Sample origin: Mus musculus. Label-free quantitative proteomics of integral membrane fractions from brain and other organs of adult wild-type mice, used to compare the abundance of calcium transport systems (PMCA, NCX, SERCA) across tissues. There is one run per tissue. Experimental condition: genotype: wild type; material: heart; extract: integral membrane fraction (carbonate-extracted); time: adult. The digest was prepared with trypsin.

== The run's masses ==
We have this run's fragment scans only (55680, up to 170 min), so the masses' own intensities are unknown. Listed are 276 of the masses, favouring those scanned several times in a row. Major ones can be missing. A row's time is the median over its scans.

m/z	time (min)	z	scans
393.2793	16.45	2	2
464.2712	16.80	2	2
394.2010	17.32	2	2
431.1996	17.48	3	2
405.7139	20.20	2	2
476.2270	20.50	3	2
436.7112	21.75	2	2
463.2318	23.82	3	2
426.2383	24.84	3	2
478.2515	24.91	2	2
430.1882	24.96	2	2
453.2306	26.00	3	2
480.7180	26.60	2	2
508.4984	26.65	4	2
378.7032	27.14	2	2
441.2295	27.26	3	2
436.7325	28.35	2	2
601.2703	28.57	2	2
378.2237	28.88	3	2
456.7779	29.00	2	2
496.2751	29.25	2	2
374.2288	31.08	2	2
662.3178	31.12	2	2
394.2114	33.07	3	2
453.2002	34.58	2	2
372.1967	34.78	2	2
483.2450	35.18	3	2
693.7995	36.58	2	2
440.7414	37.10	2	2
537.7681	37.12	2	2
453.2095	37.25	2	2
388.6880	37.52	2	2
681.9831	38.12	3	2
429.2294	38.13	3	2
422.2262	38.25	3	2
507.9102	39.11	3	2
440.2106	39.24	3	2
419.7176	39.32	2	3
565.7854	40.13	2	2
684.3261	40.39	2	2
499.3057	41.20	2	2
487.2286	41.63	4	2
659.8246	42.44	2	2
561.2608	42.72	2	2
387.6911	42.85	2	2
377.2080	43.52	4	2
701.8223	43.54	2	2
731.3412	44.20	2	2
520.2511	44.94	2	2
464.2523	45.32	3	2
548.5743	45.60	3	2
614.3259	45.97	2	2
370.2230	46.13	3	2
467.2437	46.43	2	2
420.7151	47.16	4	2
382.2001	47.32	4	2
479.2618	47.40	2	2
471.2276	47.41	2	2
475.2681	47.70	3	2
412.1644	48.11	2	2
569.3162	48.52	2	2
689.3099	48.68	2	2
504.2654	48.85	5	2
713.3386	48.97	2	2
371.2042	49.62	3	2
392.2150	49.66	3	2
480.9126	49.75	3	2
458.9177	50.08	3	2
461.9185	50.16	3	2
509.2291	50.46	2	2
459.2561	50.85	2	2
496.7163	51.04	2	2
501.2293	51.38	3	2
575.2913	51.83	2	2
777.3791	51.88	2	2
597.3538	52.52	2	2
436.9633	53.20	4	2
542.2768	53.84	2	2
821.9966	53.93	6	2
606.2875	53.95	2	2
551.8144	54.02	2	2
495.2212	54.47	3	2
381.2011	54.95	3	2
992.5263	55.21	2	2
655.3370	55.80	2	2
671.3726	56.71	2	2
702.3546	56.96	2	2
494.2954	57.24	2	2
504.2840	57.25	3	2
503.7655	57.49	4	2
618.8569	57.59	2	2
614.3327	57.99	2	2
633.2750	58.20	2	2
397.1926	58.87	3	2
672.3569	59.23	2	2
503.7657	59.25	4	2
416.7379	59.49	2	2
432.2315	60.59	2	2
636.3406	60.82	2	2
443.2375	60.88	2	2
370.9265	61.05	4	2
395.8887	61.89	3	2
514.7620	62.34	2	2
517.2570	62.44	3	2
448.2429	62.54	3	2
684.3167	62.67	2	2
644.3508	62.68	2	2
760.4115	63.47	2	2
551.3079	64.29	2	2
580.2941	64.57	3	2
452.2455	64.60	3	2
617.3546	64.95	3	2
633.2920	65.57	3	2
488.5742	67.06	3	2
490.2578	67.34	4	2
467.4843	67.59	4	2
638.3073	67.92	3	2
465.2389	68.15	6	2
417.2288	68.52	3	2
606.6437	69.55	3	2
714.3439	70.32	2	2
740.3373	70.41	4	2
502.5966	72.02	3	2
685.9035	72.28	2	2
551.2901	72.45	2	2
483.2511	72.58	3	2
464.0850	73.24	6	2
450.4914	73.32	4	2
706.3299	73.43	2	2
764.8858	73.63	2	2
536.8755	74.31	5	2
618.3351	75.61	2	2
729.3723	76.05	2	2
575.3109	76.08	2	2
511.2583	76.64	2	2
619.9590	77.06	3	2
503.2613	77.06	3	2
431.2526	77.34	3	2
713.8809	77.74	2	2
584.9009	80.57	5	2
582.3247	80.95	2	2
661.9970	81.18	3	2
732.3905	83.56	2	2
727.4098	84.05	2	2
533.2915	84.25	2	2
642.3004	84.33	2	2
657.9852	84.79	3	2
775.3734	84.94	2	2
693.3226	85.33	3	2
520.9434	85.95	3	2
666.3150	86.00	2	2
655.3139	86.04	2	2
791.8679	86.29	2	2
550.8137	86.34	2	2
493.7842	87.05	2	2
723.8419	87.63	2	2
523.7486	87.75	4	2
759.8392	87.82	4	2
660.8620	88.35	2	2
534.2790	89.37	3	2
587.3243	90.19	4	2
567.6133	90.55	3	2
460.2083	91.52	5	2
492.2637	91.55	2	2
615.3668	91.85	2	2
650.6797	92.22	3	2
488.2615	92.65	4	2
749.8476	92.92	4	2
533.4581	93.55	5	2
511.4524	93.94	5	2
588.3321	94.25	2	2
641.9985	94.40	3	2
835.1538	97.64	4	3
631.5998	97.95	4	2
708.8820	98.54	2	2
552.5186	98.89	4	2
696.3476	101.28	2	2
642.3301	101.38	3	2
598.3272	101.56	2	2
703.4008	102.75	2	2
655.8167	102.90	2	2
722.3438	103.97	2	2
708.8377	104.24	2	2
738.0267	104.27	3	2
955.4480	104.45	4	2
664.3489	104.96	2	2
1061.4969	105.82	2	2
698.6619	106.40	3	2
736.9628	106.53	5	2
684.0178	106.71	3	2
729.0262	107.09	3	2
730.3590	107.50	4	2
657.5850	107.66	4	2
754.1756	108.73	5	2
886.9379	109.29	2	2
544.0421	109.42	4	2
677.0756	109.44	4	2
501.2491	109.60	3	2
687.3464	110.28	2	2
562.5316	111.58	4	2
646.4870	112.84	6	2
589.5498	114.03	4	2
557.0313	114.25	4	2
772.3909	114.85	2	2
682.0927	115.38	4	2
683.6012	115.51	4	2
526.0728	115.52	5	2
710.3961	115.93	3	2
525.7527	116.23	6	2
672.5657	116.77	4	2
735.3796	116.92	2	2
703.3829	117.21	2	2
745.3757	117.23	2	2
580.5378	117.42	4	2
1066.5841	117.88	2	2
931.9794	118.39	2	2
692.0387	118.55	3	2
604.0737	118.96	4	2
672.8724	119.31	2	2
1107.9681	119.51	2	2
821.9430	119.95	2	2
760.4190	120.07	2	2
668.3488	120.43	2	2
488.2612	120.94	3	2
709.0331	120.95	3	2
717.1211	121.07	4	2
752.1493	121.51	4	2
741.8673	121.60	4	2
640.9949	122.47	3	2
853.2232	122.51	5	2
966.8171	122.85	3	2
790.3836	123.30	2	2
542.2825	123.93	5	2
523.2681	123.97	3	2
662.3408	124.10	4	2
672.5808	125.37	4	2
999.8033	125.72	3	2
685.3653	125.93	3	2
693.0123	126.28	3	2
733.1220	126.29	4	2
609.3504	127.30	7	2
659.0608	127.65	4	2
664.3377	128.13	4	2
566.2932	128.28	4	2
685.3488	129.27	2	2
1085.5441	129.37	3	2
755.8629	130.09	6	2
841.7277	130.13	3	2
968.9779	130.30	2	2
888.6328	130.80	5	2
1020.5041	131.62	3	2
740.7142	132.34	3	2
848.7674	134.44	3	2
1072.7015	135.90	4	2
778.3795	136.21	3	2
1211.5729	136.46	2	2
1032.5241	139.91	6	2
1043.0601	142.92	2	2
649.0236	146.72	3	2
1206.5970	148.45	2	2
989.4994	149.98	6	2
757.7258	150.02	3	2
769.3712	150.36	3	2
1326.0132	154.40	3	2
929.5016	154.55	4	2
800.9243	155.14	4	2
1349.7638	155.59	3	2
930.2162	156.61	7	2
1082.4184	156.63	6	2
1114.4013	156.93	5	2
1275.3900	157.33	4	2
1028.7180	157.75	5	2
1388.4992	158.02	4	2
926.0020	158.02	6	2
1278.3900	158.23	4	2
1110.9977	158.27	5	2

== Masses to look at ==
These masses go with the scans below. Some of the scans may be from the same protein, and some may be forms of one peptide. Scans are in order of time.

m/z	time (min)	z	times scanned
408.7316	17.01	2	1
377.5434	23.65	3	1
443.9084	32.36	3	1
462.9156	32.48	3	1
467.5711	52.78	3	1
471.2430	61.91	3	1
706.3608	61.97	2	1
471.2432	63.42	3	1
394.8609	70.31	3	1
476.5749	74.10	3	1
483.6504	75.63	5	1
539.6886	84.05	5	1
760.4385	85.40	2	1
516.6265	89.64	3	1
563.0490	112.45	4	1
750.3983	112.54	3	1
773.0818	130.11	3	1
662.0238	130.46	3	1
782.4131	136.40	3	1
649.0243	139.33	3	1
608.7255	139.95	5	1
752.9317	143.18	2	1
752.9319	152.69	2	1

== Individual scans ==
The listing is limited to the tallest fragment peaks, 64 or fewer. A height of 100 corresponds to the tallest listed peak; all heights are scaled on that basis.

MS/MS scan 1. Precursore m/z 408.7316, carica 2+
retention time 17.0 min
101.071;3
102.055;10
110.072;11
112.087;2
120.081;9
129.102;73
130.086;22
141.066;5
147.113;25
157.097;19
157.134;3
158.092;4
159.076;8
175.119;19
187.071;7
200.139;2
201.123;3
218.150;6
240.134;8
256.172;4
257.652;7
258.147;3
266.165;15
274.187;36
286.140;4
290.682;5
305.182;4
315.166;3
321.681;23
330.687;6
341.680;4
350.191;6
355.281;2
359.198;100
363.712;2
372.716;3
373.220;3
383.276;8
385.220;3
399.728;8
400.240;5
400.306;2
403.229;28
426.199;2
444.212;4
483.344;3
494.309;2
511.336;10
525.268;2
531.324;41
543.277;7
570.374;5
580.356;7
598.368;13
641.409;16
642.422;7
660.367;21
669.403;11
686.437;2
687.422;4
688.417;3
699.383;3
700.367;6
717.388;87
Candidates:
1) VGEKEVR	99%
Source protein: NADH dehydrogenase [ubiquinone] 1 alpha subcomplex subunit 9, mitochondrial (Ndufa9, Q9DC69)
Ions assigned:
m/z 102.055: immonium E
m/z 112.087: immonium R-NH3
m/z 129.102: a2
m/z 157.097: b2
m/z 158.092: y1-NH3
m/z 159.076: internal GE-CO
m/z 175.119: y1
m/z 187.071: internal GE
m/z 257.652: y4-NH3^2
m/z 258.147: a3
m/z 266.165: y4^2
m/z 274.187: y2
m/z 286.140: b3
m/z 315.166: internal GEK
m/z 330.687: y5^2
m/z 350.191: y6-H2O^2
m/z 359.198: y6^2
m/z 385.220: y3-H2O
m/z 399.728: precursor-H2O^2
m/z 403.229: y3
m/z 444.212: internal GEKE
m/z 525.268: b5-H2O
m/z 531.324: y4
m/z 543.277: b5
m/z 660.367: y5
m/z 699.383: y6-H2O
m/z 700.367: y6-NH3
m/z 717.388: y6

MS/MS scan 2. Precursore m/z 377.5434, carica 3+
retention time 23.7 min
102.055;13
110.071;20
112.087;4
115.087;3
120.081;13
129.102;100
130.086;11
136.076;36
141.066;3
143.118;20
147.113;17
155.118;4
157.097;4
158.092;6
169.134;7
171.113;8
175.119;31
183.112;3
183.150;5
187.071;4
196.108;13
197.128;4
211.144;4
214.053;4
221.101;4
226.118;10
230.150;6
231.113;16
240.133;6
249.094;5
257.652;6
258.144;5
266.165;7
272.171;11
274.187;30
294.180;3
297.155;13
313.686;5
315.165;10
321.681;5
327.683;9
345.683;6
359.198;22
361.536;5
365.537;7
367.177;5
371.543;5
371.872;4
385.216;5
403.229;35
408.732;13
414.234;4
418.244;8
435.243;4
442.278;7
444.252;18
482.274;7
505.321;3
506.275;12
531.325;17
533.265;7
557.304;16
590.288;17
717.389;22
Against scan 1, this peptide measures about 314.16 Da heavier. Recurring here: scan 1's y1, y2, y3, y4, y4^2, y6 and y6^2.
Candidates:
1) [Formyl]-SKAVGEKEVR	70%
2) S[Formyl]KAVGEKEVR	20%
The doubt is over which residue is modified.
Source protein: NADH dehydrogenase [ubiquinone] 1 alpha subcomplex subunit 9, mitochondrial (Ndufa9, Q9DC69)
Ions assigned (best match):
m/z 102.055: immonium E
m/z 112.087: immonium R-NH3
m/z 158.092: y1-NH3
m/z 175.119: y1
m/z 226.118: b2-H2O
m/z 257.652: y4-NH3^2
m/z 266.165: y4^2
m/z 274.187: y2
m/z 297.155: b3-H2O
m/z 315.165: b3
m/z 321.681: y5-H2O^2
m/z 359.198: y6^2
m/z 371.543: precursor-H2O^3
m/z 371.872: precursor-NH3^3
m/z 385.216: y3-H2O
m/z 403.229: y3
m/z 408.732: y7^2
m/z 414.234: b4
m/z 435.243: y8-H2O^2
m/z 444.252: y8^2
m/z 531.325: y4
m/z 717.389: y6

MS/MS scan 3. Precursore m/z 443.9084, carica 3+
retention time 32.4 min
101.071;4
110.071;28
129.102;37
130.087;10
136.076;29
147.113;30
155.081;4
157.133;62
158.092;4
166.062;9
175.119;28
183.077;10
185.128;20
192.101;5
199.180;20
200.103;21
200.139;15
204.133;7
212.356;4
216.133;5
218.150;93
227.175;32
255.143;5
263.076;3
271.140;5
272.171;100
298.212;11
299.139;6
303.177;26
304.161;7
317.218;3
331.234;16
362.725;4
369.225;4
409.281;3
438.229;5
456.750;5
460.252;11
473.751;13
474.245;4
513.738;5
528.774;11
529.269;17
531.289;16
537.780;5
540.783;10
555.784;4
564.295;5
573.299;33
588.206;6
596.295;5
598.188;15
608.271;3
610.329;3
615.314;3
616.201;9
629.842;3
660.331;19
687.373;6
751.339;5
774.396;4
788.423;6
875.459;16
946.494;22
Candidates:
1) AIAQASKEAGVER	99%
Source protein: NADH dehydrogenase [ubiquinone] 1 alpha subcomplex subunit 9, mitochondrial (Ndufa9, Q9DC69)
Ions assigned:
m/z 101.071: immonium Q
m/z 157.133: a2
m/z 158.092: y1-NH3
m/z 175.119: y1
m/z 185.128: b2
m/z 271.140: internal AQA
m/z 304.161: y2
m/z 438.229: y8^2
m/z 460.252: y4
m/z 473.751: y9^2
m/z 528.774: y10-H2O^2
m/z 529.269: y10-NH3^2
m/z 531.289: y5
m/z 537.780: y10^2
m/z 564.295: y11-H2O^2
m/z 573.299: y11^2
m/z 629.842: y12^2
m/z 660.331: y6
m/z 788.423: y7
m/z 875.459: y8
m/z 946.494: y9

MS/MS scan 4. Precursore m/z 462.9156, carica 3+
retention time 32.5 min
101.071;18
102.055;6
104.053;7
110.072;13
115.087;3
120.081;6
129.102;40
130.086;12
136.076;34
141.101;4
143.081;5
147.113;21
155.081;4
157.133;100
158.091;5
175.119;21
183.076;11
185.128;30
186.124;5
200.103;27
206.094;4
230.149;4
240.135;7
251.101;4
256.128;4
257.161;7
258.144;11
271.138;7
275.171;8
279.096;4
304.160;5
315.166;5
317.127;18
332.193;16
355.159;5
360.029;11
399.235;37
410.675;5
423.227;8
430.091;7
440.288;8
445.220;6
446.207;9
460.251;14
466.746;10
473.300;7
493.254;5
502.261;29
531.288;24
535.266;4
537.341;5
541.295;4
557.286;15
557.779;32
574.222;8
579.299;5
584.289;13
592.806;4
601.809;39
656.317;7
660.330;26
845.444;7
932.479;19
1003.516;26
Relative to scan 3, this peptide measures about 57.02 Da heavier. Shared peaks include scan 3's b2, y1, y2, y4, y5 and y6. Moved by the same mass, divided by the ion's charge: scan 3's y7 to 845.444, y8 to 932.479, y8^2 to 466.746, y9 to 1003.516, y9^2 to 502.261.
Candidates:
1) AIAQASK[Carbamidomethyl]EAGVER	90%
Source protein: NADH dehydrogenase [ubiquinone] 1 alpha subcomplex subunit 9, mitochondrial (Ndufa9, Q9DC69)
Ions assigned:
m/z 101.071: immonium Q
m/z 102.055: immonium E
m/z 157.133: a2
m/z 158.091: y1-NH3
m/z 175.119: y1
m/z 185.128: b2
m/z 200.103: internal AQ
m/z 271.138: internal AQA
m/z 304.160: y2
m/z 315.166: internal K[Carbamidomethyl]E
m/z 423.227: y7^2
m/z 460.251: y4
m/z 466.746: y8^2
m/z 493.254: y9-H2O^2
m/z 502.261: y9^2
m/z 531.288: y5
m/z 557.286: y10-H2O^2
m/z 557.779: y10-NH3^2
m/z 592.806: y11-H2O^2
m/z 601.809: y11^2
m/z 660.330: y6
m/z 845.444: y7
m/z 932.479: y8
m/z 1003.516: y9

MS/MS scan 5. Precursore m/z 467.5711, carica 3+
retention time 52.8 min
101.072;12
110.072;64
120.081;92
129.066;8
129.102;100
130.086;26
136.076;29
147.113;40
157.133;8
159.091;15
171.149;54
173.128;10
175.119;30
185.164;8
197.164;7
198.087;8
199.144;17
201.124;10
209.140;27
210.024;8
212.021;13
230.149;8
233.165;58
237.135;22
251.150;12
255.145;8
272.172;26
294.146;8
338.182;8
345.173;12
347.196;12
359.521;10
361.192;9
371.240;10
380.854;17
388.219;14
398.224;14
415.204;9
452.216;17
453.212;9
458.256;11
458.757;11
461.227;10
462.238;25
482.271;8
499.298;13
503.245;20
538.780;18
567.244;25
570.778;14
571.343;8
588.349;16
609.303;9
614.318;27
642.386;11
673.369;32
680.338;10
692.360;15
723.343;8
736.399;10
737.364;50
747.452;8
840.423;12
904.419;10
Candidates:
1) FIHVSHLN[Deamidated]ASM[Oxidation]K	98%
Source protein: NADH dehydrogenase [ubiquinone] 1 alpha subcomplex subunit 9, mitochondrial (Ndufa9, Q9DC69)
Ions assigned:
m/z 110.072: immonium H
m/z 120.081: immonium F
m/z 129.102: y1-H2O
m/z 130.086: y1-NH3
m/z 147.113: y1
m/z 230.149: y2-CH4SO
m/z 233.165: a2
m/z 294.146: y2
m/z 338.182: internal SHL
m/z 361.192: b6^2
m/z 380.854: y10^3
m/z 388.219: y4-CH4SO
m/z 452.216: y4
m/z 453.212: internal SHLN[Deamidated]
m/z 461.227: internal HVSH
m/z 503.245: y5-CH4SO
m/z 538.780: y10-CH4SO^2
m/z 567.244: y5
m/z 570.778: y10^2
m/z 840.423: y8-CH4SO
m/z 904.419: y8

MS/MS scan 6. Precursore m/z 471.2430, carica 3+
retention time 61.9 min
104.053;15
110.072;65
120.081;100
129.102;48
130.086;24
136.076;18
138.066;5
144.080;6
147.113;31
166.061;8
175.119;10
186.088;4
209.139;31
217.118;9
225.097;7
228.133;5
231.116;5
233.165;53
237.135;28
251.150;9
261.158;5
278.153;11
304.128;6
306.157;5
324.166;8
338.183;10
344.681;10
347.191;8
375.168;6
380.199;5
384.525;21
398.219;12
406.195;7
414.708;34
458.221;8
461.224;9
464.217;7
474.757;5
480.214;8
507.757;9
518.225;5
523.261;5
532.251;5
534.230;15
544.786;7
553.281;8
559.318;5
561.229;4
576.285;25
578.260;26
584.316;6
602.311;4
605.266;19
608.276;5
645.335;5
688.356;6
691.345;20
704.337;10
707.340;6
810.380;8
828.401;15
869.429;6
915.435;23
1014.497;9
Compared with scan 5, the neutral mass is about 11.02 Da heavier. The peaks in common include that scan's y1. Moved by the same mass, divided by the ion's charge: scan 5's y5 to 578.260, y8 to 915.435, y10^2 to 576.285, y10^3 to 384.525.
Candidates:
1) FIHVSHLNAS[Formyl]MK	90%
Source protein: NADH dehydrogenase [ubiquinone] 1 alpha subcomplex subunit 9, mitochondrial (Ndufa9, Q9DC69)
Ions assigned:
m/z 104.053: immonium M
m/z 110.072: immonium H
m/z 120.081: immonium F
m/z 129.102: y1-H2O
m/z 130.086: y1-NH3
m/z 147.113: y1
m/z 186.088: internal NA
m/z 209.139: internal HV-CO
m/z 225.097: internal SH
m/z 228.133: internal LN
m/z 233.165: a2
m/z 237.135: internal HV
m/z 251.150: internal IH
m/z 261.158: b2
m/z 278.153: y2
m/z 306.157: internal HVS-H2O
m/z 324.166: internal HVS
m/z 338.183: internal SHL
m/z 375.168: y3-H2O
m/z 384.525: y10^3
m/z 398.219: b3
m/z 406.195: y7-NH3^2
m/z 414.708: y7^2
m/z 458.221: y8^2
m/z 461.224: internal HVSH
m/z 464.217: y4
m/z 474.757: b8^2
m/z 507.757: y9^2
m/z 561.229: y5-NH3
m/z 576.285: y10^2
m/z 578.260: y5
m/z 584.316: b5
m/z 691.345: y6
m/z 828.401: y7
m/z 915.435: y8
m/z 1014.497: y9

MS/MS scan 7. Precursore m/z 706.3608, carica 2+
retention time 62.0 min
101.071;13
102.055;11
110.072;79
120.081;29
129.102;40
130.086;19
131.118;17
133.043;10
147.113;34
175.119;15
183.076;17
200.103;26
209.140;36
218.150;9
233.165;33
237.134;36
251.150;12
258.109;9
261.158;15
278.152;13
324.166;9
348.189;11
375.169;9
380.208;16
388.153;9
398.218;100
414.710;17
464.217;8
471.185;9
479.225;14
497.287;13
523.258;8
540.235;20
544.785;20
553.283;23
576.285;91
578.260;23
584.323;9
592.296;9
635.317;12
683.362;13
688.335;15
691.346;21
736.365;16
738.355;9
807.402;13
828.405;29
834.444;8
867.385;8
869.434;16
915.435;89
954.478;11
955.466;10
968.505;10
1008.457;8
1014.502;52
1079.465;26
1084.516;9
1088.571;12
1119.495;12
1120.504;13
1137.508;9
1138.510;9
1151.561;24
The same neutral mass as scan 6, in a different charge state and at about the same time. Recurring here: that scan's y2, y4, y5, y6, y7, y8, y9 and y10^2.
Candidates:
1) FIHVSHLNAS[Formyl]MK	90%
Source protein: NADH dehydrogenase [ubiquinone] 1 alpha subcomplex subunit 9, mitochondrial (Ndufa9, Q9DC69)
Ions assigned:
m/z 110.072: immonium H
m/z 120.081: immonium F
m/z 129.102: y1-H2O
m/z 130.086: y1-NH3
m/z 147.113: y1
m/z 209.140: internal HV-CO
m/z 233.165: a2
m/z 237.134: internal HV
m/z 251.150: internal IH
m/z 261.158: b2
m/z 278.152: y2
m/z 324.166: internal HVS
m/z 375.169: y3-H2O
m/z 380.208: b3-H2O
m/z 398.218: b3
m/z 464.217: y4
m/z 497.287: b4
m/z 576.285: y10^2
m/z 578.260: y5
m/z 584.323: b5
m/z 691.346: y6
m/z 828.405: y7
m/z 915.435: y8
m/z 1014.502: y9
m/z 1151.561: y10

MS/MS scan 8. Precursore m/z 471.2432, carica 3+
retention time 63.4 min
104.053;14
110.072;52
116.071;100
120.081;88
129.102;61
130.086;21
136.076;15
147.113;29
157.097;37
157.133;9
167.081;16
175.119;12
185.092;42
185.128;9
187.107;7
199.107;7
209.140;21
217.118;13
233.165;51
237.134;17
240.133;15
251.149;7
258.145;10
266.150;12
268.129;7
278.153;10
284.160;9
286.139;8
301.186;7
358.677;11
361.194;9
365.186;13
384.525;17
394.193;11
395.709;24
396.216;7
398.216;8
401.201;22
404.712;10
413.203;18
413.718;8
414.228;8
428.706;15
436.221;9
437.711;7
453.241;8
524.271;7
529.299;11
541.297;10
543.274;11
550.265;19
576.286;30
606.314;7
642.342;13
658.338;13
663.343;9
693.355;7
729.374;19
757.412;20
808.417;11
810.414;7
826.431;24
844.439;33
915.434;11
Same precursor as scan 6, but 2 min later. A modification may sit on another residue here, which would move the fragments between the two sites. Shared peaks include that scan's b3, y1, y2, y8, y10^2 and y10^3.
Candidates:
1) FIHVS[Formyl]HLNASMK	85%
Source protein: NADH dehydrogenase [ubiquinone] 1 alpha subcomplex subunit 9, mitochondrial (Ndufa9, Q9DC69)
Ions assigned:
m/z 104.053: immonium M
m/z 110.072: immonium H
m/z 120.081: immonium F
m/z 129.102: y1-H2O
m/z 130.086: y1-NH3
m/z 147.113: y1
m/z 233.165: a2
m/z 278.153: y2
m/z 365.186: y3
m/z 384.525: y10^3
m/z 398.216: b3
m/z 436.221: y4
m/z 524.271: b9^2
m/z 550.265: y5
m/z 576.286: y10^2
m/z 663.343: y6
m/z 844.439: b7-H2O
m/z 915.434: y8

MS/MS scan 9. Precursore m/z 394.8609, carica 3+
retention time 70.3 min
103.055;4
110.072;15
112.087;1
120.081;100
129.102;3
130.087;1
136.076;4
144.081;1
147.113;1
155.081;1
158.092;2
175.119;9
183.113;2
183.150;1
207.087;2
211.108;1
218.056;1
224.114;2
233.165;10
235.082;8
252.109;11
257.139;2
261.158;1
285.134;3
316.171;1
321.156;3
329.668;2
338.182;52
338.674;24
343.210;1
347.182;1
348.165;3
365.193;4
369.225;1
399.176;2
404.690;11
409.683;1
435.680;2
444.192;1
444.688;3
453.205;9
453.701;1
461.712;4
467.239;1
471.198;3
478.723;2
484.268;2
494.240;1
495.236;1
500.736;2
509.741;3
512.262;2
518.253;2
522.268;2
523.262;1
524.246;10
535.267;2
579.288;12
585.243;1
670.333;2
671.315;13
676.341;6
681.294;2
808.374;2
Candidates:
1) FLNHFAN[Deamidated]YR	99%
Source protein: NADH dehydrogenase [ubiquinone] 1 alpha subcomplex subunit 9, mitochondrial (Ndufa9, Q9DC69)
Ions assigned:
m/z 110.072: immonium H
m/z 112.087: immonium R-NH3
m/z 120.081: immonium F
m/z 136.076: immonium Y
m/z 158.092: y1-NH3
m/z 175.119: y1
m/z 224.114: internal NH-CO
m/z 233.165: a2
m/z 252.109: internal NH
m/z 257.139: internal HF-CO
m/z 261.158: b2
m/z 285.134: internal HF
m/z 321.156: y2-NH3
m/z 338.182: y2
m/z 365.193: internal LNH
m/z 399.176: internal NHF
m/z 404.690: y6^2
m/z 453.205: y3
m/z 461.712: y7^2
m/z 471.198: internal HFAN[Deamidated]
m/z 484.268: a4
m/z 495.236: b4-NH3
m/z 509.741: y8-NH3^2
m/z 512.262: b4
m/z 518.253: y8^2
m/z 524.246: y4
m/z 671.315: y5
m/z 808.374: y6

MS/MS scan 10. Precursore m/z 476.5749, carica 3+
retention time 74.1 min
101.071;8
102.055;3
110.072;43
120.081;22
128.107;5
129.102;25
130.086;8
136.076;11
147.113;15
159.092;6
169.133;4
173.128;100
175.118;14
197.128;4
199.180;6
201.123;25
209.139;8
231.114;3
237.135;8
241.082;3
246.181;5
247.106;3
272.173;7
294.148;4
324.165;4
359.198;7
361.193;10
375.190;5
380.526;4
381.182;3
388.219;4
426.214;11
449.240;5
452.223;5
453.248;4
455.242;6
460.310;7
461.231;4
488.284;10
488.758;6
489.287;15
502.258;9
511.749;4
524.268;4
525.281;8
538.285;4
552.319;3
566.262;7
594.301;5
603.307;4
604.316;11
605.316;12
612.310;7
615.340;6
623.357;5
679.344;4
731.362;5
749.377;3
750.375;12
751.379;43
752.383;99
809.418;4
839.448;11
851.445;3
Against scan 8, this peptide measures about 16.00 Da heavier. The peaks in common include scan 8's b9^2 and y1. Moved by the same mass: scan 8's y2 to 294.148, y3 to 381.182, y4 to 452.223, y5 to 566.262, y6 to 679.344.
Candidates:
1) [Formyl]-FIHVSHLNASM[Oxidation]K	80%
Source protein: NADH dehydrogenase [ubiquinone] 1 alpha subcomplex subunit 9, mitochondrial (Ndufa9, Q9DC69), if the peptide is right
Ions assigned:
m/z 110.072: immonium H
m/z 120.081: immonium F
m/z 129.102: y1-H2O
m/z 130.086: y1-NH3
m/z 147.113: y1
m/z 294.148: y2
m/z 324.165: internal HVS
m/z 375.190: b6^2
m/z 380.526: y10^3
m/z 381.182: y3
m/z 388.219: y4-CH4SO
m/z 426.214: b3
m/z 452.223: y4
m/z 455.242: precursor-CH4SO^3
m/z 488.758: b8^2
m/z 524.268: b9^2
m/z 525.281: b4
m/z 566.262: y5
m/z 594.301: b5-H2O
m/z 612.310: b5
m/z 679.344: y6
m/z 731.362: b6-H2O
m/z 749.377: b6

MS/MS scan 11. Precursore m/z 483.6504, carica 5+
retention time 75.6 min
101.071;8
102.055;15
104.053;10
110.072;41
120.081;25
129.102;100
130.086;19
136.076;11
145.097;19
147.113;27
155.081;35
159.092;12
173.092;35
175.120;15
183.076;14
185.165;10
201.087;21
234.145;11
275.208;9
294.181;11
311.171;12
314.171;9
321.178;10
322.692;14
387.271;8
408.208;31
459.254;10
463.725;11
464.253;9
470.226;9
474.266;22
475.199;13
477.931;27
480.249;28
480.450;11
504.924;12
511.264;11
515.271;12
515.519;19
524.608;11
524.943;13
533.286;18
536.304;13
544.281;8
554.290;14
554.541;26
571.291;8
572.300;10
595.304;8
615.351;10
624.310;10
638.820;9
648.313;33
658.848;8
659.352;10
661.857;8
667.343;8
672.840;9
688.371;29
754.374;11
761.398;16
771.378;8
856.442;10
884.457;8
Candidates:
1) EAGVERFIHVSHLNASMKSSSK	99%
Source protein: NADH dehydrogenase [ubiquinone] 1 alpha subcomplex subunit 9, mitochondrial (Ndufa9, Q9DC69)
Ions assigned:
m/z 102.055: a1
m/z 104.053: immonium M
m/z 110.072: immonium H
m/z 120.081: immonium F
m/z 129.102: y1-H2O
m/z 130.086: y1-NH3
m/z 147.113: y1
m/z 173.092: a2
m/z 183.076: b2-H2O
m/z 201.087: b2
m/z 234.145: y2
m/z 321.178: y3
m/z 408.208: y4
m/z 480.249: precursor-NH3^5
m/z 480.450: precursor-NH3^5 13C
m/z 504.924: y14^3
m/z 511.264: b9-H2O^2
m/z 536.304: y5
m/z 554.290: b15^3
m/z 595.304: y11^2
m/z 624.310: b6-H2O
m/z 638.820: y12^2
m/z 667.343: y6
m/z 672.840: b12-H2O^2
m/z 754.374: y7
m/z 771.378: b7-H2O
m/z 884.457: b8-H2O

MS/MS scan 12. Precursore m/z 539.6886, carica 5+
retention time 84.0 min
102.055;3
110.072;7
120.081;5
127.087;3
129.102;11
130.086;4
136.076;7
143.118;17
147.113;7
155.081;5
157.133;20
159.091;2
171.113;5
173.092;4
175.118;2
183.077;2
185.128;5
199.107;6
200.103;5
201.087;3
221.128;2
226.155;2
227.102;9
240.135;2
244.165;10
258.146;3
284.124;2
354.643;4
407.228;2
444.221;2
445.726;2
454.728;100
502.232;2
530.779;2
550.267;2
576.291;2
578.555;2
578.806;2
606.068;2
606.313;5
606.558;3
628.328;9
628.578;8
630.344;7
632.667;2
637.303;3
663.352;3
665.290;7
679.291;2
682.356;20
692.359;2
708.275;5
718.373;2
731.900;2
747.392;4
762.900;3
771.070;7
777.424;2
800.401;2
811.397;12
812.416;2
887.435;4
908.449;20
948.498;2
Against scan 8, this peptide measures about 1282.70 Da heavier. Shared peaks include scan 8's y1, y5 and y6.
Candidates:
1) AIAQASKEAGVERFIHVSHLNASMK	99%
Source protein: NADH dehydrogenase [ubiquinone] 1 alpha subcomplex subunit 9, mitochondrial (Ndufa9, Q9DC69)
Ions assigned:
m/z 102.055: immonium E
m/z 110.072: immonium H
m/z 120.081: immonium F
m/z 129.102: y1-H2O
m/z 130.086: y1-NH3
m/z 147.113: y1
m/z 157.133: a2
m/z 185.128: b2
m/z 444.221: y8^2
m/z 550.267: y5
m/z 632.667: y17^3
m/z 663.352: y6
m/z 692.359: y12^2
m/z 718.373: y19^3
m/z 747.392: y20^3
m/z 771.070: y21^3
m/z 777.424: b22^3
m/z 800.401: y7
m/z 887.435: y8
m/z 948.498: y17^2

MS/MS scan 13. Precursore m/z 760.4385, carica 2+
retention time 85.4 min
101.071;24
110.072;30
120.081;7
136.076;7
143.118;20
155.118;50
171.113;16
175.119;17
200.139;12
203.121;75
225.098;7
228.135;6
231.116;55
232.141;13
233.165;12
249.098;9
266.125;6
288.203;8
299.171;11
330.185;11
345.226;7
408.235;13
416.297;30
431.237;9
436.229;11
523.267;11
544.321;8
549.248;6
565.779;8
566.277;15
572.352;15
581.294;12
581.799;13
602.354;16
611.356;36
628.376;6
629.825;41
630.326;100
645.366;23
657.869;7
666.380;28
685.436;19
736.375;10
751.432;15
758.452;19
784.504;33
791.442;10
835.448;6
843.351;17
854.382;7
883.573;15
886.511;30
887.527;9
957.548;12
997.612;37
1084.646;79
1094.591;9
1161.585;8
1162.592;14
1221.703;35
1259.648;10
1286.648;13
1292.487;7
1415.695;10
Candidates:
1) AVQHSNVVINLIGR	99%
Source protein: NADH dehydrogenase [ubiquinone] 1 alpha subcomplex subunit 9, mitochondrial (Ndufa9, Q9DC69)
Ions assigned:
m/z 101.071: immonium Q
m/z 110.072: immonium H
m/z 143.118: a2
m/z 171.113: b2
m/z 175.119: y1
m/z 232.141: y2
m/z 299.171: b3
m/z 345.226: y3
m/z 408.235: a4
m/z 436.229: b4
m/z 523.267: b5
m/z 572.352: y5
m/z 602.354: y11-H2O^2
m/z 611.356: y11^2
m/z 666.380: y12-H2O^2
m/z 685.436: y6
m/z 736.375: b7
m/z 751.432: precursor-H2O^2
m/z 784.504: y7
m/z 835.448: b8
m/z 883.573: y8
m/z 997.612: y9
m/z 1084.646: y10
m/z 1221.703: y11
Another precursor seems to contribute: LFPPSADYPDLRK (2+, m/z 759.90): y3 416.297, y5 628.376, y6 791.442, y10 1161.585

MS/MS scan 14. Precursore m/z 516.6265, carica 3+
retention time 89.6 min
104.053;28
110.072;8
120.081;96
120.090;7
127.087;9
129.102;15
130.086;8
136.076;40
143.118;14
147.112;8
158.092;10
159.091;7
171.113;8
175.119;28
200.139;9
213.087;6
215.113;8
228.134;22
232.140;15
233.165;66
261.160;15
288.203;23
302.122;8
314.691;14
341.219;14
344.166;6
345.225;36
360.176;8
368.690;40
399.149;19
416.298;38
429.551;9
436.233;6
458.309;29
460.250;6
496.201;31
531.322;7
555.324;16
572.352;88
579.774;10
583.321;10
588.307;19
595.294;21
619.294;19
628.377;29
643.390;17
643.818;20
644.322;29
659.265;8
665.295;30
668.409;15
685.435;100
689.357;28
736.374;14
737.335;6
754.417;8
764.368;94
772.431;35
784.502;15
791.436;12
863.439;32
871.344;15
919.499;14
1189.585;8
Relative to scan 13, the neutral mass is about 28.00 Da heavier. Shared peaks include scan 13's b2, b4, y1, y2, y3, y5, y6 and y7. Moved by the same mass: scan 13's b7 to 764.368, b8 to 863.439.
Candidates:
1) AVQHS[Formyl]NVVINLIGR	85%
Source protein: NADH dehydrogenase [ubiquinone] 1 alpha subcomplex subunit 9, mitochondrial (Ndufa9, Q9DC69)
Ions assigned:
m/z 110.072: immonium H
m/z 143.118: a2
m/z 158.092: y1-NH3
m/z 171.113: b2
m/z 175.119: y1
m/z 215.113: y2-NH3
m/z 232.140: y2
m/z 341.219: internal INL
m/z 345.225: y3
m/z 436.233: b4
m/z 458.309: y4
m/z 555.324: y5-NH3
m/z 572.352: y5
m/z 665.295: b6
m/z 668.409: y6-NH3
m/z 685.435: y6
m/z 736.374: a7
m/z 764.368: b7
m/z 784.502: y7
m/z 863.439: b8

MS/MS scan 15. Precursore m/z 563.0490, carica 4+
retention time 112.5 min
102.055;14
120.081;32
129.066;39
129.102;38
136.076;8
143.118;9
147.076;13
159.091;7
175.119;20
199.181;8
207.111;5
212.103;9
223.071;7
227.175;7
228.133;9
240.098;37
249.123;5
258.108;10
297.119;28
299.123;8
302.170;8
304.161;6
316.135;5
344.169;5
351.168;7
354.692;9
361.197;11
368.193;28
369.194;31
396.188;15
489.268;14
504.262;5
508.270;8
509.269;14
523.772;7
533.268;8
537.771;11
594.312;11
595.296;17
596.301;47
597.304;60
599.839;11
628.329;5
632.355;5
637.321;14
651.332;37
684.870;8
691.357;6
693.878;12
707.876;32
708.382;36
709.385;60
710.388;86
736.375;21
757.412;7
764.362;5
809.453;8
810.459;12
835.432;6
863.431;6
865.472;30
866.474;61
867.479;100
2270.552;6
Candidates:
1) AVQHSNVVINLIGREWET[Formyl]R	40%
Source protein: NADH dehydrogenase [ubiquinone] 1 alpha subcomplex subunit 9, mitochondrial (Ndufa9, Q9DC69), if the peptide is right
Ions assigned:
m/z 102.055: immonium E
m/z 143.118: a2
m/z 159.091: immonium W
m/z 175.119: y1
m/z 304.161: y2
m/z 537.771: y8^2
m/z 594.312: y9^2
m/z 651.332: y10^2
m/z 707.876: y11^2
m/z 708.382: a7
m/z 736.375: b7
m/z 757.412: y12^2

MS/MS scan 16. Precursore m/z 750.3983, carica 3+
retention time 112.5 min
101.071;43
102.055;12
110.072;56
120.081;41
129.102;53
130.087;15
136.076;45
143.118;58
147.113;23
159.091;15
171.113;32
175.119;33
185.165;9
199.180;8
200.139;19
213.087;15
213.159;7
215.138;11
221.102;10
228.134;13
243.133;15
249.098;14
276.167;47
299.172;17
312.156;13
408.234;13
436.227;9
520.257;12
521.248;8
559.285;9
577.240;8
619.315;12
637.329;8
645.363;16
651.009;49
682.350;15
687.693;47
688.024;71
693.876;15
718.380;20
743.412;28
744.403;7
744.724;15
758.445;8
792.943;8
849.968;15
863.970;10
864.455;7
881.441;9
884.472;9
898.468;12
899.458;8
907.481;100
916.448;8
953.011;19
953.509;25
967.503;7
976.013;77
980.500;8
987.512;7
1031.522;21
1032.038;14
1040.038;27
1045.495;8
Against scan 14, the neutral mass is about 701.32 Da heavier. Recurring here: that scan's b2, b4 and y1.
Candidates:
1) AVQHS[Formyl]NVVINLIGREWETR	90%
Source protein: NADH dehydrogenase [ubiquinone] 1 alpha subcomplex subunit 9, mitochondrial (Ndufa9, Q9DC69)
Ions assigned:
m/z 101.071: immonium Q
m/z 102.055: immonium E
m/z 110.072: immonium H
m/z 143.118: a2
m/z 159.091: immonium W
m/z 171.113: b2
m/z 175.119: y1
m/z 185.165: internal VI-CO
m/z 200.139: internal VQ-CO
m/z 213.159: internal VI
m/z 228.134: internal VQ
m/z 276.167: y2
m/z 299.172: b3
m/z 408.234: a4
m/z 436.227: b4
m/z 637.329: y10^2
m/z 651.009: y16^3
m/z 693.876: y11^2
m/z 743.412: y12^2
m/z 744.724: precursor-NH3^3
m/z 792.943: y13^2
m/z 849.968: y14^2
m/z 898.468: y15-H2O^2
m/z 907.481: y15^2
m/z 967.503: y16-NH3^2
m/z 976.013: y16^2
m/z 987.512: b17^2
m/z 1031.522: y17-NH3^2
m/z 1040.038: y17^2

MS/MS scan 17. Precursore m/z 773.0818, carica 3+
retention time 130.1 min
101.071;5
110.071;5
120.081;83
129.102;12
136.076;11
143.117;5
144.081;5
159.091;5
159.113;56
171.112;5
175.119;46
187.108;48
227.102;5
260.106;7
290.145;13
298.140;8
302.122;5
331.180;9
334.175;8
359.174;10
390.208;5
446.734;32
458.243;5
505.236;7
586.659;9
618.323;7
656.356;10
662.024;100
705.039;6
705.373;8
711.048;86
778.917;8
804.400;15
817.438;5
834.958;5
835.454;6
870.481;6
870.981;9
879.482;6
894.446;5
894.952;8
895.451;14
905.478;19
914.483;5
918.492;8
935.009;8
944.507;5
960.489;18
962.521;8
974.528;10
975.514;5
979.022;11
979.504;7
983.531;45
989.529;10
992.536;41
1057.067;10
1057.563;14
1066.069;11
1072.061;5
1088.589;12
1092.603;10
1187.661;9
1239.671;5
Candidates:
1) SVFPEAIIIRPSDIFGREDR	90%
Source protein: NADH dehydrogenase [ubiquinone] 1 alpha subcomplex subunit 9, mitochondrial (Ndufa9, Q9DC69)
Ions assigned:
m/z 120.081: immonium F
m/z 159.113: a2
m/z 175.119: y1
m/z 187.108: b2
m/z 227.102: internal PE
m/z 290.145: y2
m/z 298.140: internal PEA
m/z 334.175: b3
m/z 446.734: y7^2
m/z 662.024: y17^3
m/z 711.048: y18^3
m/z 778.917: y13-NH3^2
m/z 834.958: b15-NH3^2
m/z 835.454: y14-NH3^2
m/z 870.481: y15-H2O^2
m/z 870.981: y15-H2O^2 13C
m/z 879.482: y15^2
m/z 935.009: y16-H2O^2
m/z 983.531: y17-H2O^2
m/z 992.536: y17^2
m/z 1057.067: y18-H2O^2
m/z 1057.563: y18-NH3^2
m/z 1066.069: y18^2
m/z 1072.061: b19^2

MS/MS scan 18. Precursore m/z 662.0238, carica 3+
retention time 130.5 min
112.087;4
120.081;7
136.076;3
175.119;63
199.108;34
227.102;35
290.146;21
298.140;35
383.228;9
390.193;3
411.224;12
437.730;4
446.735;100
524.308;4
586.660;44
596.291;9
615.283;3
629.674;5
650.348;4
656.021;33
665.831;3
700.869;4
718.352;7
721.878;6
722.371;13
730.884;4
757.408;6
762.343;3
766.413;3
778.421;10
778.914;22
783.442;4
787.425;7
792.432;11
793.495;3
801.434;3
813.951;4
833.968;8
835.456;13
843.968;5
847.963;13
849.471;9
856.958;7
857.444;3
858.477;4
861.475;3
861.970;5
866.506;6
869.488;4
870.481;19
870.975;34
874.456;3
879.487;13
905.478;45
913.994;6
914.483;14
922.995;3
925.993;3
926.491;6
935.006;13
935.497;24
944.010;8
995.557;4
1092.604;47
Against scan 17, this peptide measures about 333.17 Da lighter. The peaks in common include that scan's y1, y2, y7^2 and y15^2. Shifted by that mass, divided by the ion's charge: that scan's b19^2 to 905.478 (b16^2 here).
Candidates:
1) PEAIIIRPSDIFGREDR	99%
Source protein: NADH dehydrogenase [ubiquinone] 1 alpha subcomplex subunit 9, mitochondrial (Ndufa9, Q9DC69)
Ions assigned:
m/z 112.087: immonium R-NH3
m/z 120.081: immonium F
m/z 175.119: y1
m/z 199.108: a2
m/z 227.102: b2
m/z 290.146: y2
m/z 298.140: b3
m/z 383.228: a4
m/z 390.193: y6^2
m/z 411.224: b4
m/z 437.730: y7-H2O^2
m/z 446.735: y7^2
m/z 524.308: b5
m/z 586.660: y15^3
m/z 596.291: y10^2
m/z 615.283: y5-NH3
m/z 629.674: y16^3
m/z 656.021: precursor-H2O^3
m/z 665.831: y11-NH3^2
m/z 721.878: y12-H2O^2
m/z 722.371: y12-NH3^2
m/z 730.884: y12^2
m/z 778.421: y13-H2O^2
m/z 778.914: y13-NH3^2
m/z 783.442: b14^2
m/z 787.425: y13^2
m/z 793.495: b7
m/z 835.456: y14-NH3^2
m/z 843.968: y14^2
m/z 847.963: b15^2
m/z 870.481: y15-H2O^2
m/z 870.975: y15-NH3^2
m/z 874.456: y7-H2O
m/z 879.487: y15^2
m/z 905.478: b16^2
m/z 935.006: y16-H2O^2
m/z 935.497: y16-NH3^2
m/z 944.010: y16^2
m/z 1092.604: b10

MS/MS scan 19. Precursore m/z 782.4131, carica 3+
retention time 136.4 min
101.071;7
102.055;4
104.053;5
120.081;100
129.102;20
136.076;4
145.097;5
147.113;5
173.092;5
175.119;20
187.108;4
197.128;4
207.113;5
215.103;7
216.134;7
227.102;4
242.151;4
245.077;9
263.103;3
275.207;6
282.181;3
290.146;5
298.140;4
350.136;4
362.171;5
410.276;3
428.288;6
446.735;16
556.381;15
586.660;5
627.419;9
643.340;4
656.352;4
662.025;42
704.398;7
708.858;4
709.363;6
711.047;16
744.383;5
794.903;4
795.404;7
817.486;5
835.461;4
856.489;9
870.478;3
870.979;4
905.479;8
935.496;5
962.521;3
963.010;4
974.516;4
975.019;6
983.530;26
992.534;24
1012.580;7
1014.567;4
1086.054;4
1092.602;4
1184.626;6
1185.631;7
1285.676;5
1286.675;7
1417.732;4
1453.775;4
Candidates:
1) [Formyl]-SVFPEAIIIRPSDIFGREDR	20%
2) S[Formyl]VFPEAIIIRPSDIFGREDR	15%
The doubt is over which residue is modified.
Source protein: NADH dehydrogenase [ubiquinone] 1 alpha subcomplex subunit 9, mitochondrial (Ndufa9, Q9DC69), if the peptide is right
Ions assigned (best match):
m/z 102.055: immonium E
m/z 120.081: immonium F
m/z 175.119: y1
m/z 187.108: a2
m/z 215.103: b2
m/z 227.102: internal PE
m/z 245.077: internal ED
m/z 290.146: y2
m/z 298.140: internal PEA
m/z 362.171: b3
m/z 446.735: y7^2
m/z 662.025: y17^3
m/z 711.047: y18^3
m/z 835.461: y14-NH3^2
m/z 870.478: y15-H2O^2
m/z 870.979: y15-NH3^2
m/z 935.496: y16-NH3^2
m/z 983.530: y17-H2O^2
m/z 992.534: y17^2
m/z 1086.054: b19^2
m/z 1453.775: b13

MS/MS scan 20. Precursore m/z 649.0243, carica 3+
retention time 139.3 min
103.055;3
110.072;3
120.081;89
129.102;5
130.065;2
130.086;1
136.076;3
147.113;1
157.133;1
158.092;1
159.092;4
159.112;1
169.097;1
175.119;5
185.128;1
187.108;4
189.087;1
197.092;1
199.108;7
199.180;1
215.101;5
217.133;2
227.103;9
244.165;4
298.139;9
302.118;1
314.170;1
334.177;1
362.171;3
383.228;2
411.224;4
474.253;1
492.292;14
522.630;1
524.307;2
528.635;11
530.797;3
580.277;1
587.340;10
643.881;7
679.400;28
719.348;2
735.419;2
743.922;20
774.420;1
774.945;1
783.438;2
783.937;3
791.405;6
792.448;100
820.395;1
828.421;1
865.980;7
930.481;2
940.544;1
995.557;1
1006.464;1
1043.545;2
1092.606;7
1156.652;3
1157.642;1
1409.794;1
Candidates:
1) [Formyl]-SVFPEAIIIRPSDIFGR	55%
2) S[Formyl]VFPEAIIIRPSDIFGR	30%
The doubt is over which residue is modified.
Source protein: NADH dehydrogenase [ubiquinone] 1 alpha subcomplex subunit 9, mitochondrial (Ndufa9, Q9DC69)
Ions assigned (best match):
m/z 120.081: immonium F
m/z 157.133: internal AI-CO
m/z 158.092: y1-NH3
m/z 175.119: y1
m/z 185.128: internal AI
m/z 187.108: a2
m/z 197.092: b2-H2O
m/z 199.108: internal PE-CO
m/z 215.101: b2
m/z 227.103: internal PE
m/z 298.139: internal PEA
m/z 314.170: internal EAI
m/z 334.177: a3
m/z 362.171: b3
m/z 411.224: internal PEAI
m/z 474.253: y8^2
m/z 492.292: y4
m/z 524.307: internal PEAII
m/z 528.635: y14^3
m/z 530.797: y9^2
m/z 587.340: y10^2
m/z 643.881: y11^2
m/z 679.400: y12^2
m/z 743.922: y13^2
m/z 783.438: y14-H2O^2
m/z 783.937: y14-H2O^2 13C
m/z 791.405: y7
m/z 792.448: y14^2
m/z 865.980: y15^2
m/z 930.481: y8-NH3
m/z 1156.652: y10-NH3

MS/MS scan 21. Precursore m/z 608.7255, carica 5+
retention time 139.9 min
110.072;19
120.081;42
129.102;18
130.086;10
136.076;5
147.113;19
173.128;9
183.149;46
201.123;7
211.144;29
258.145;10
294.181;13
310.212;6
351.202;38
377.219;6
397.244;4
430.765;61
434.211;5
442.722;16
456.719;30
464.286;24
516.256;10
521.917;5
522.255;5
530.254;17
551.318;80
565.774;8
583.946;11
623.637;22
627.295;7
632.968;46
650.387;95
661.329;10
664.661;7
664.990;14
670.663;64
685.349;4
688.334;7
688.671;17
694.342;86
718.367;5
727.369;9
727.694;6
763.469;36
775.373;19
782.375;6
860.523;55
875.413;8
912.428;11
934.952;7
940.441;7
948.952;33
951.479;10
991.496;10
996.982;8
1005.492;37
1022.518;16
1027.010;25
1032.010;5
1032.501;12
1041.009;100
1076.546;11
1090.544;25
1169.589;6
Candidates:
1) EDRFLNHFANYRWFLAVPLVSLGFK	99%
Source protein: NADH dehydrogenase [ubiquinone] 1 alpha subcomplex subunit 9, mitochondrial (Ndufa9, Q9DC69)
Ions assigned:
m/z 110.072: immonium H
m/z 120.081: immonium F
m/z 129.102: y1-H2O
m/z 130.086: y1-NH3
m/z 136.076: immonium Y
m/z 147.113: y1
m/z 173.128: internal SL-CO
m/z 183.149: internal PL-CO
m/z 201.123: internal SL
m/z 211.144: internal PL
m/z 258.145: internal SLG
m/z 294.181: y2
m/z 310.212: internal VPL
m/z 351.202: y3
m/z 397.244: internal PLVS
m/z 430.765: y8^2
m/z 434.211: internal NYR
m/z 456.719: b7^2
m/z 464.286: y4
m/z 521.917: b12^3
m/z 522.255: b12^3 13C
m/z 530.254: b8^2
m/z 551.318: y5
m/z 565.774: b9^2
m/z 583.946: b13^3
m/z 632.968: b14^3
m/z 650.387: y6
m/z 661.329: b5
m/z 670.663: b15^3
m/z 694.342: b16^3
m/z 727.369: b17^3
m/z 763.469: y7
m/z 775.373: b6
m/z 782.375: b12^2
m/z 860.523: y8
m/z 875.413: b13^2
m/z 912.428: b7
m/z 940.441: b14-NH3^2
m/z 948.952: b14^2
m/z 996.982: b15-NH3^2
m/z 1005.492: b15^2
m/z 1032.010: b16-H2O^2
m/z 1032.501: b16-NH3^2
m/z 1041.009: b16^2
m/z 1090.544: b17^2

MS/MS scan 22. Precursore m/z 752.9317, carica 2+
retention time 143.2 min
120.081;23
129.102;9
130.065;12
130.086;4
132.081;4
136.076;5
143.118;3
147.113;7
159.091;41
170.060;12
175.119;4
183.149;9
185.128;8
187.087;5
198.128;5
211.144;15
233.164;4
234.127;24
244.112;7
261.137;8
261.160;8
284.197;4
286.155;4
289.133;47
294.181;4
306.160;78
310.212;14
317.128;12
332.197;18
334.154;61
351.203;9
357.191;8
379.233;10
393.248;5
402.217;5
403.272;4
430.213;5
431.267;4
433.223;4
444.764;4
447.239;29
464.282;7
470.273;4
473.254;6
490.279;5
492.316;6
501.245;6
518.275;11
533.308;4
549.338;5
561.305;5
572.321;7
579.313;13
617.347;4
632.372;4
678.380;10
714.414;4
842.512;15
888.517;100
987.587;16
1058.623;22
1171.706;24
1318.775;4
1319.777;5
Compared with scan 21, this peptide measures about 1534.74 Da lighter. The peaks in common include scan 21's y1, y2, y3 and y4.
Candidates:
1) WFLAVPLVS[Formyl]LGFK	90%
Source protein: NADH dehydrogenase [ubiquinone] 1 alpha subcomplex subunit 9, mitochondrial (Ndufa9, Q9DC69)
Ions assigned:
m/z 120.081: immonium F
m/z 129.102: y1-H2O
m/z 130.086: y1-NH3
m/z 147.113: y1
m/z 159.091: immonium W
m/z 183.149: internal PL-CO
m/z 185.128: internal LA
m/z 211.144: internal PL
m/z 233.164: internal FL-CO
m/z 261.160: internal FL
m/z 284.197: internal LAV
m/z 294.181: y2
m/z 306.160: a2
m/z 310.212: internal VPL
m/z 332.197: internal FLA
m/z 334.154: b2
m/z 351.203: y3
m/z 431.267: internal FLAV
m/z 444.764: y8^2
m/z 447.239: b3
m/z 464.282: y4
m/z 490.279: a4
m/z 518.275: b4
m/z 561.305: y5-H2O
m/z 579.313: y5
m/z 617.347: b5
m/z 678.380: y6
m/z 888.517: y8
m/z 987.587: y9
m/z 1058.623: y10
m/z 1171.706: y11
m/z 1318.775: y12
m/z 1319.777: y12 13C

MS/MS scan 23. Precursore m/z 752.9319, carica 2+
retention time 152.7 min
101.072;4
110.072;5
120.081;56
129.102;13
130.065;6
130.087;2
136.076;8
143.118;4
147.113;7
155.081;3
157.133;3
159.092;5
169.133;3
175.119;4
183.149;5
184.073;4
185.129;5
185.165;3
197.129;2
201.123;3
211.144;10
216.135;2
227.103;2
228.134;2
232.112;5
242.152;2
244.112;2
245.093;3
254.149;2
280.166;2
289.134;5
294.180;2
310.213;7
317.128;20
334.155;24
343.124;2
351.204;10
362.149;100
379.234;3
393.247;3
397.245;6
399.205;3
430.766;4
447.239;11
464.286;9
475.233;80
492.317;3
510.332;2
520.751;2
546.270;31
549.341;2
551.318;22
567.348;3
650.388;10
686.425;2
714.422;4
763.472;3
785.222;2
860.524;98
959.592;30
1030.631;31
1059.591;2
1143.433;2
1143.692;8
The same precursor as scan 22, but 10 min later. A modification may sit on another residue here, which would move the fragments between the two sites. The peaks in common include that scan's y1, y2, y3 and y4.
Candidates:
1) [Formyl]-WFLAVPLVSLGFK	90%
Source protein: NADH dehydrogenase [ubiquinone] 1 alpha subcomplex subunit 9, mitochondrial (Ndufa9, Q9DC69)
Ions assigned:
m/z 120.081: immonium F
m/z 129.102: y1-H2O
m/z 130.087: y1-NH3
m/z 147.113: y1
m/z 157.133: internal LA-CO
m/z 159.092: immonium W
m/z 169.133: internal VP-CO
m/z 183.149: internal PL-CO
m/z 185.129: internal LA
m/z 197.129: internal VP
m/z 201.123: internal SL
m/z 211.144: internal PL
m/z 294.180: y2
m/z 310.213: internal VPL
m/z 334.155: a2
m/z 351.204: y3
m/z 362.149: b2
m/z 397.245: internal PLVS
m/z 430.766: y8^2
m/z 447.239: a3
m/z 464.286: y4
m/z 475.233: b3
m/z 510.332: internal PLVSL
m/z 546.270: b4
m/z 551.318: y5
m/z 567.348: internal PLVSLG
m/z 650.388: y6
m/z 763.472: y7
m/z 860.524: y8
m/z 959.592: y9
m/z 1030.631: y10

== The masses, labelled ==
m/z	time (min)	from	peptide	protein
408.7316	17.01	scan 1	VGEKEVR	Ndufa9
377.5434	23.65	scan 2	[Formyl]-SKAVGEKEVR (site uncertain)	Ndufa9
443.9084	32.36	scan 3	AIAQASKEAGVER	Ndufa9
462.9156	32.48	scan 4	AIAQASK[Carbamidomethyl]EAGVER	Ndufa9
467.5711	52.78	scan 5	FIHVSHLN[Deamidated]ASM[Oxidation]K	Ndufa9
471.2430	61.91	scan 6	FIHVSHLNAS[Formyl]MK	Ndufa9
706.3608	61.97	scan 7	FIHVSHLNAS[Formyl]MK	Ndufa9
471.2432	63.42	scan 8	FIHVS[Formyl]HLNASMK	Ndufa9
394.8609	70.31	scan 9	FLNHFAN[Deamidated]YR	Ndufa9
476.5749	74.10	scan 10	[Formyl]-FIHVSHLNASM[Oxidation]K (uncertain)	Ndufa9, if the peptide is right
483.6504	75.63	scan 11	EAGVERFIHVSHLNASMKSSSK	Ndufa9
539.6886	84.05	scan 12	AIAQASKEAGVERFIHVSHLNASMK	Ndufa9
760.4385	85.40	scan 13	AVQHSNVVINLIGR	Ndufa9
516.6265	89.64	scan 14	AVQHS[Formyl]NVVINLIGR	Ndufa9
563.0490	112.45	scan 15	AVQHSNVVINLIGREWET[Formyl]R (only a guess)	Ndufa9, if the peptide is right
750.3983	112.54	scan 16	AVQHS[Formyl]NVVINLIGREWETR	Ndufa9
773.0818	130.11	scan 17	SVFPEAIIIRPSDIFGREDR	Ndufa9
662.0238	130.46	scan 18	PEAIIIRPSDIFGREDR	Ndufa9
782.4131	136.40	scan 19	[Formyl]-SVFPEAIIIRPSDIFGREDR (only a guess)	Ndufa9, if the peptide is right
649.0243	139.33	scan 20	[Formyl]-SVFPEAIIIRPSDIFGR (site uncertain)	Ndufa9
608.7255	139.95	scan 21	EDRFLNHFANYRWFLAVPLVSLGFK	Ndufa9
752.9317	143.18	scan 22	WFLAVPLVS[Formyl]LGFK	Ndufa9
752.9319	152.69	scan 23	[Formyl]-WFLAVPLVSLGFK	Ndufa9

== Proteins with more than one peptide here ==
- Scans 1, 2, 3, 4, 5, 6, 7, 8, 9, 11, 12, 13, 14, 16, 17, 18, 20, 21, 22 and 23: 14 peptides of NADH dehydrogenase [ubiquinone] 1 alpha subcomplex subunit 9, mitochondrial (Ndufa9, Q9DC69). These scans cover residues 119-137, 151-179 and 183-234 of its 377 residues. Scans 10, 15 and 19 may belong here too.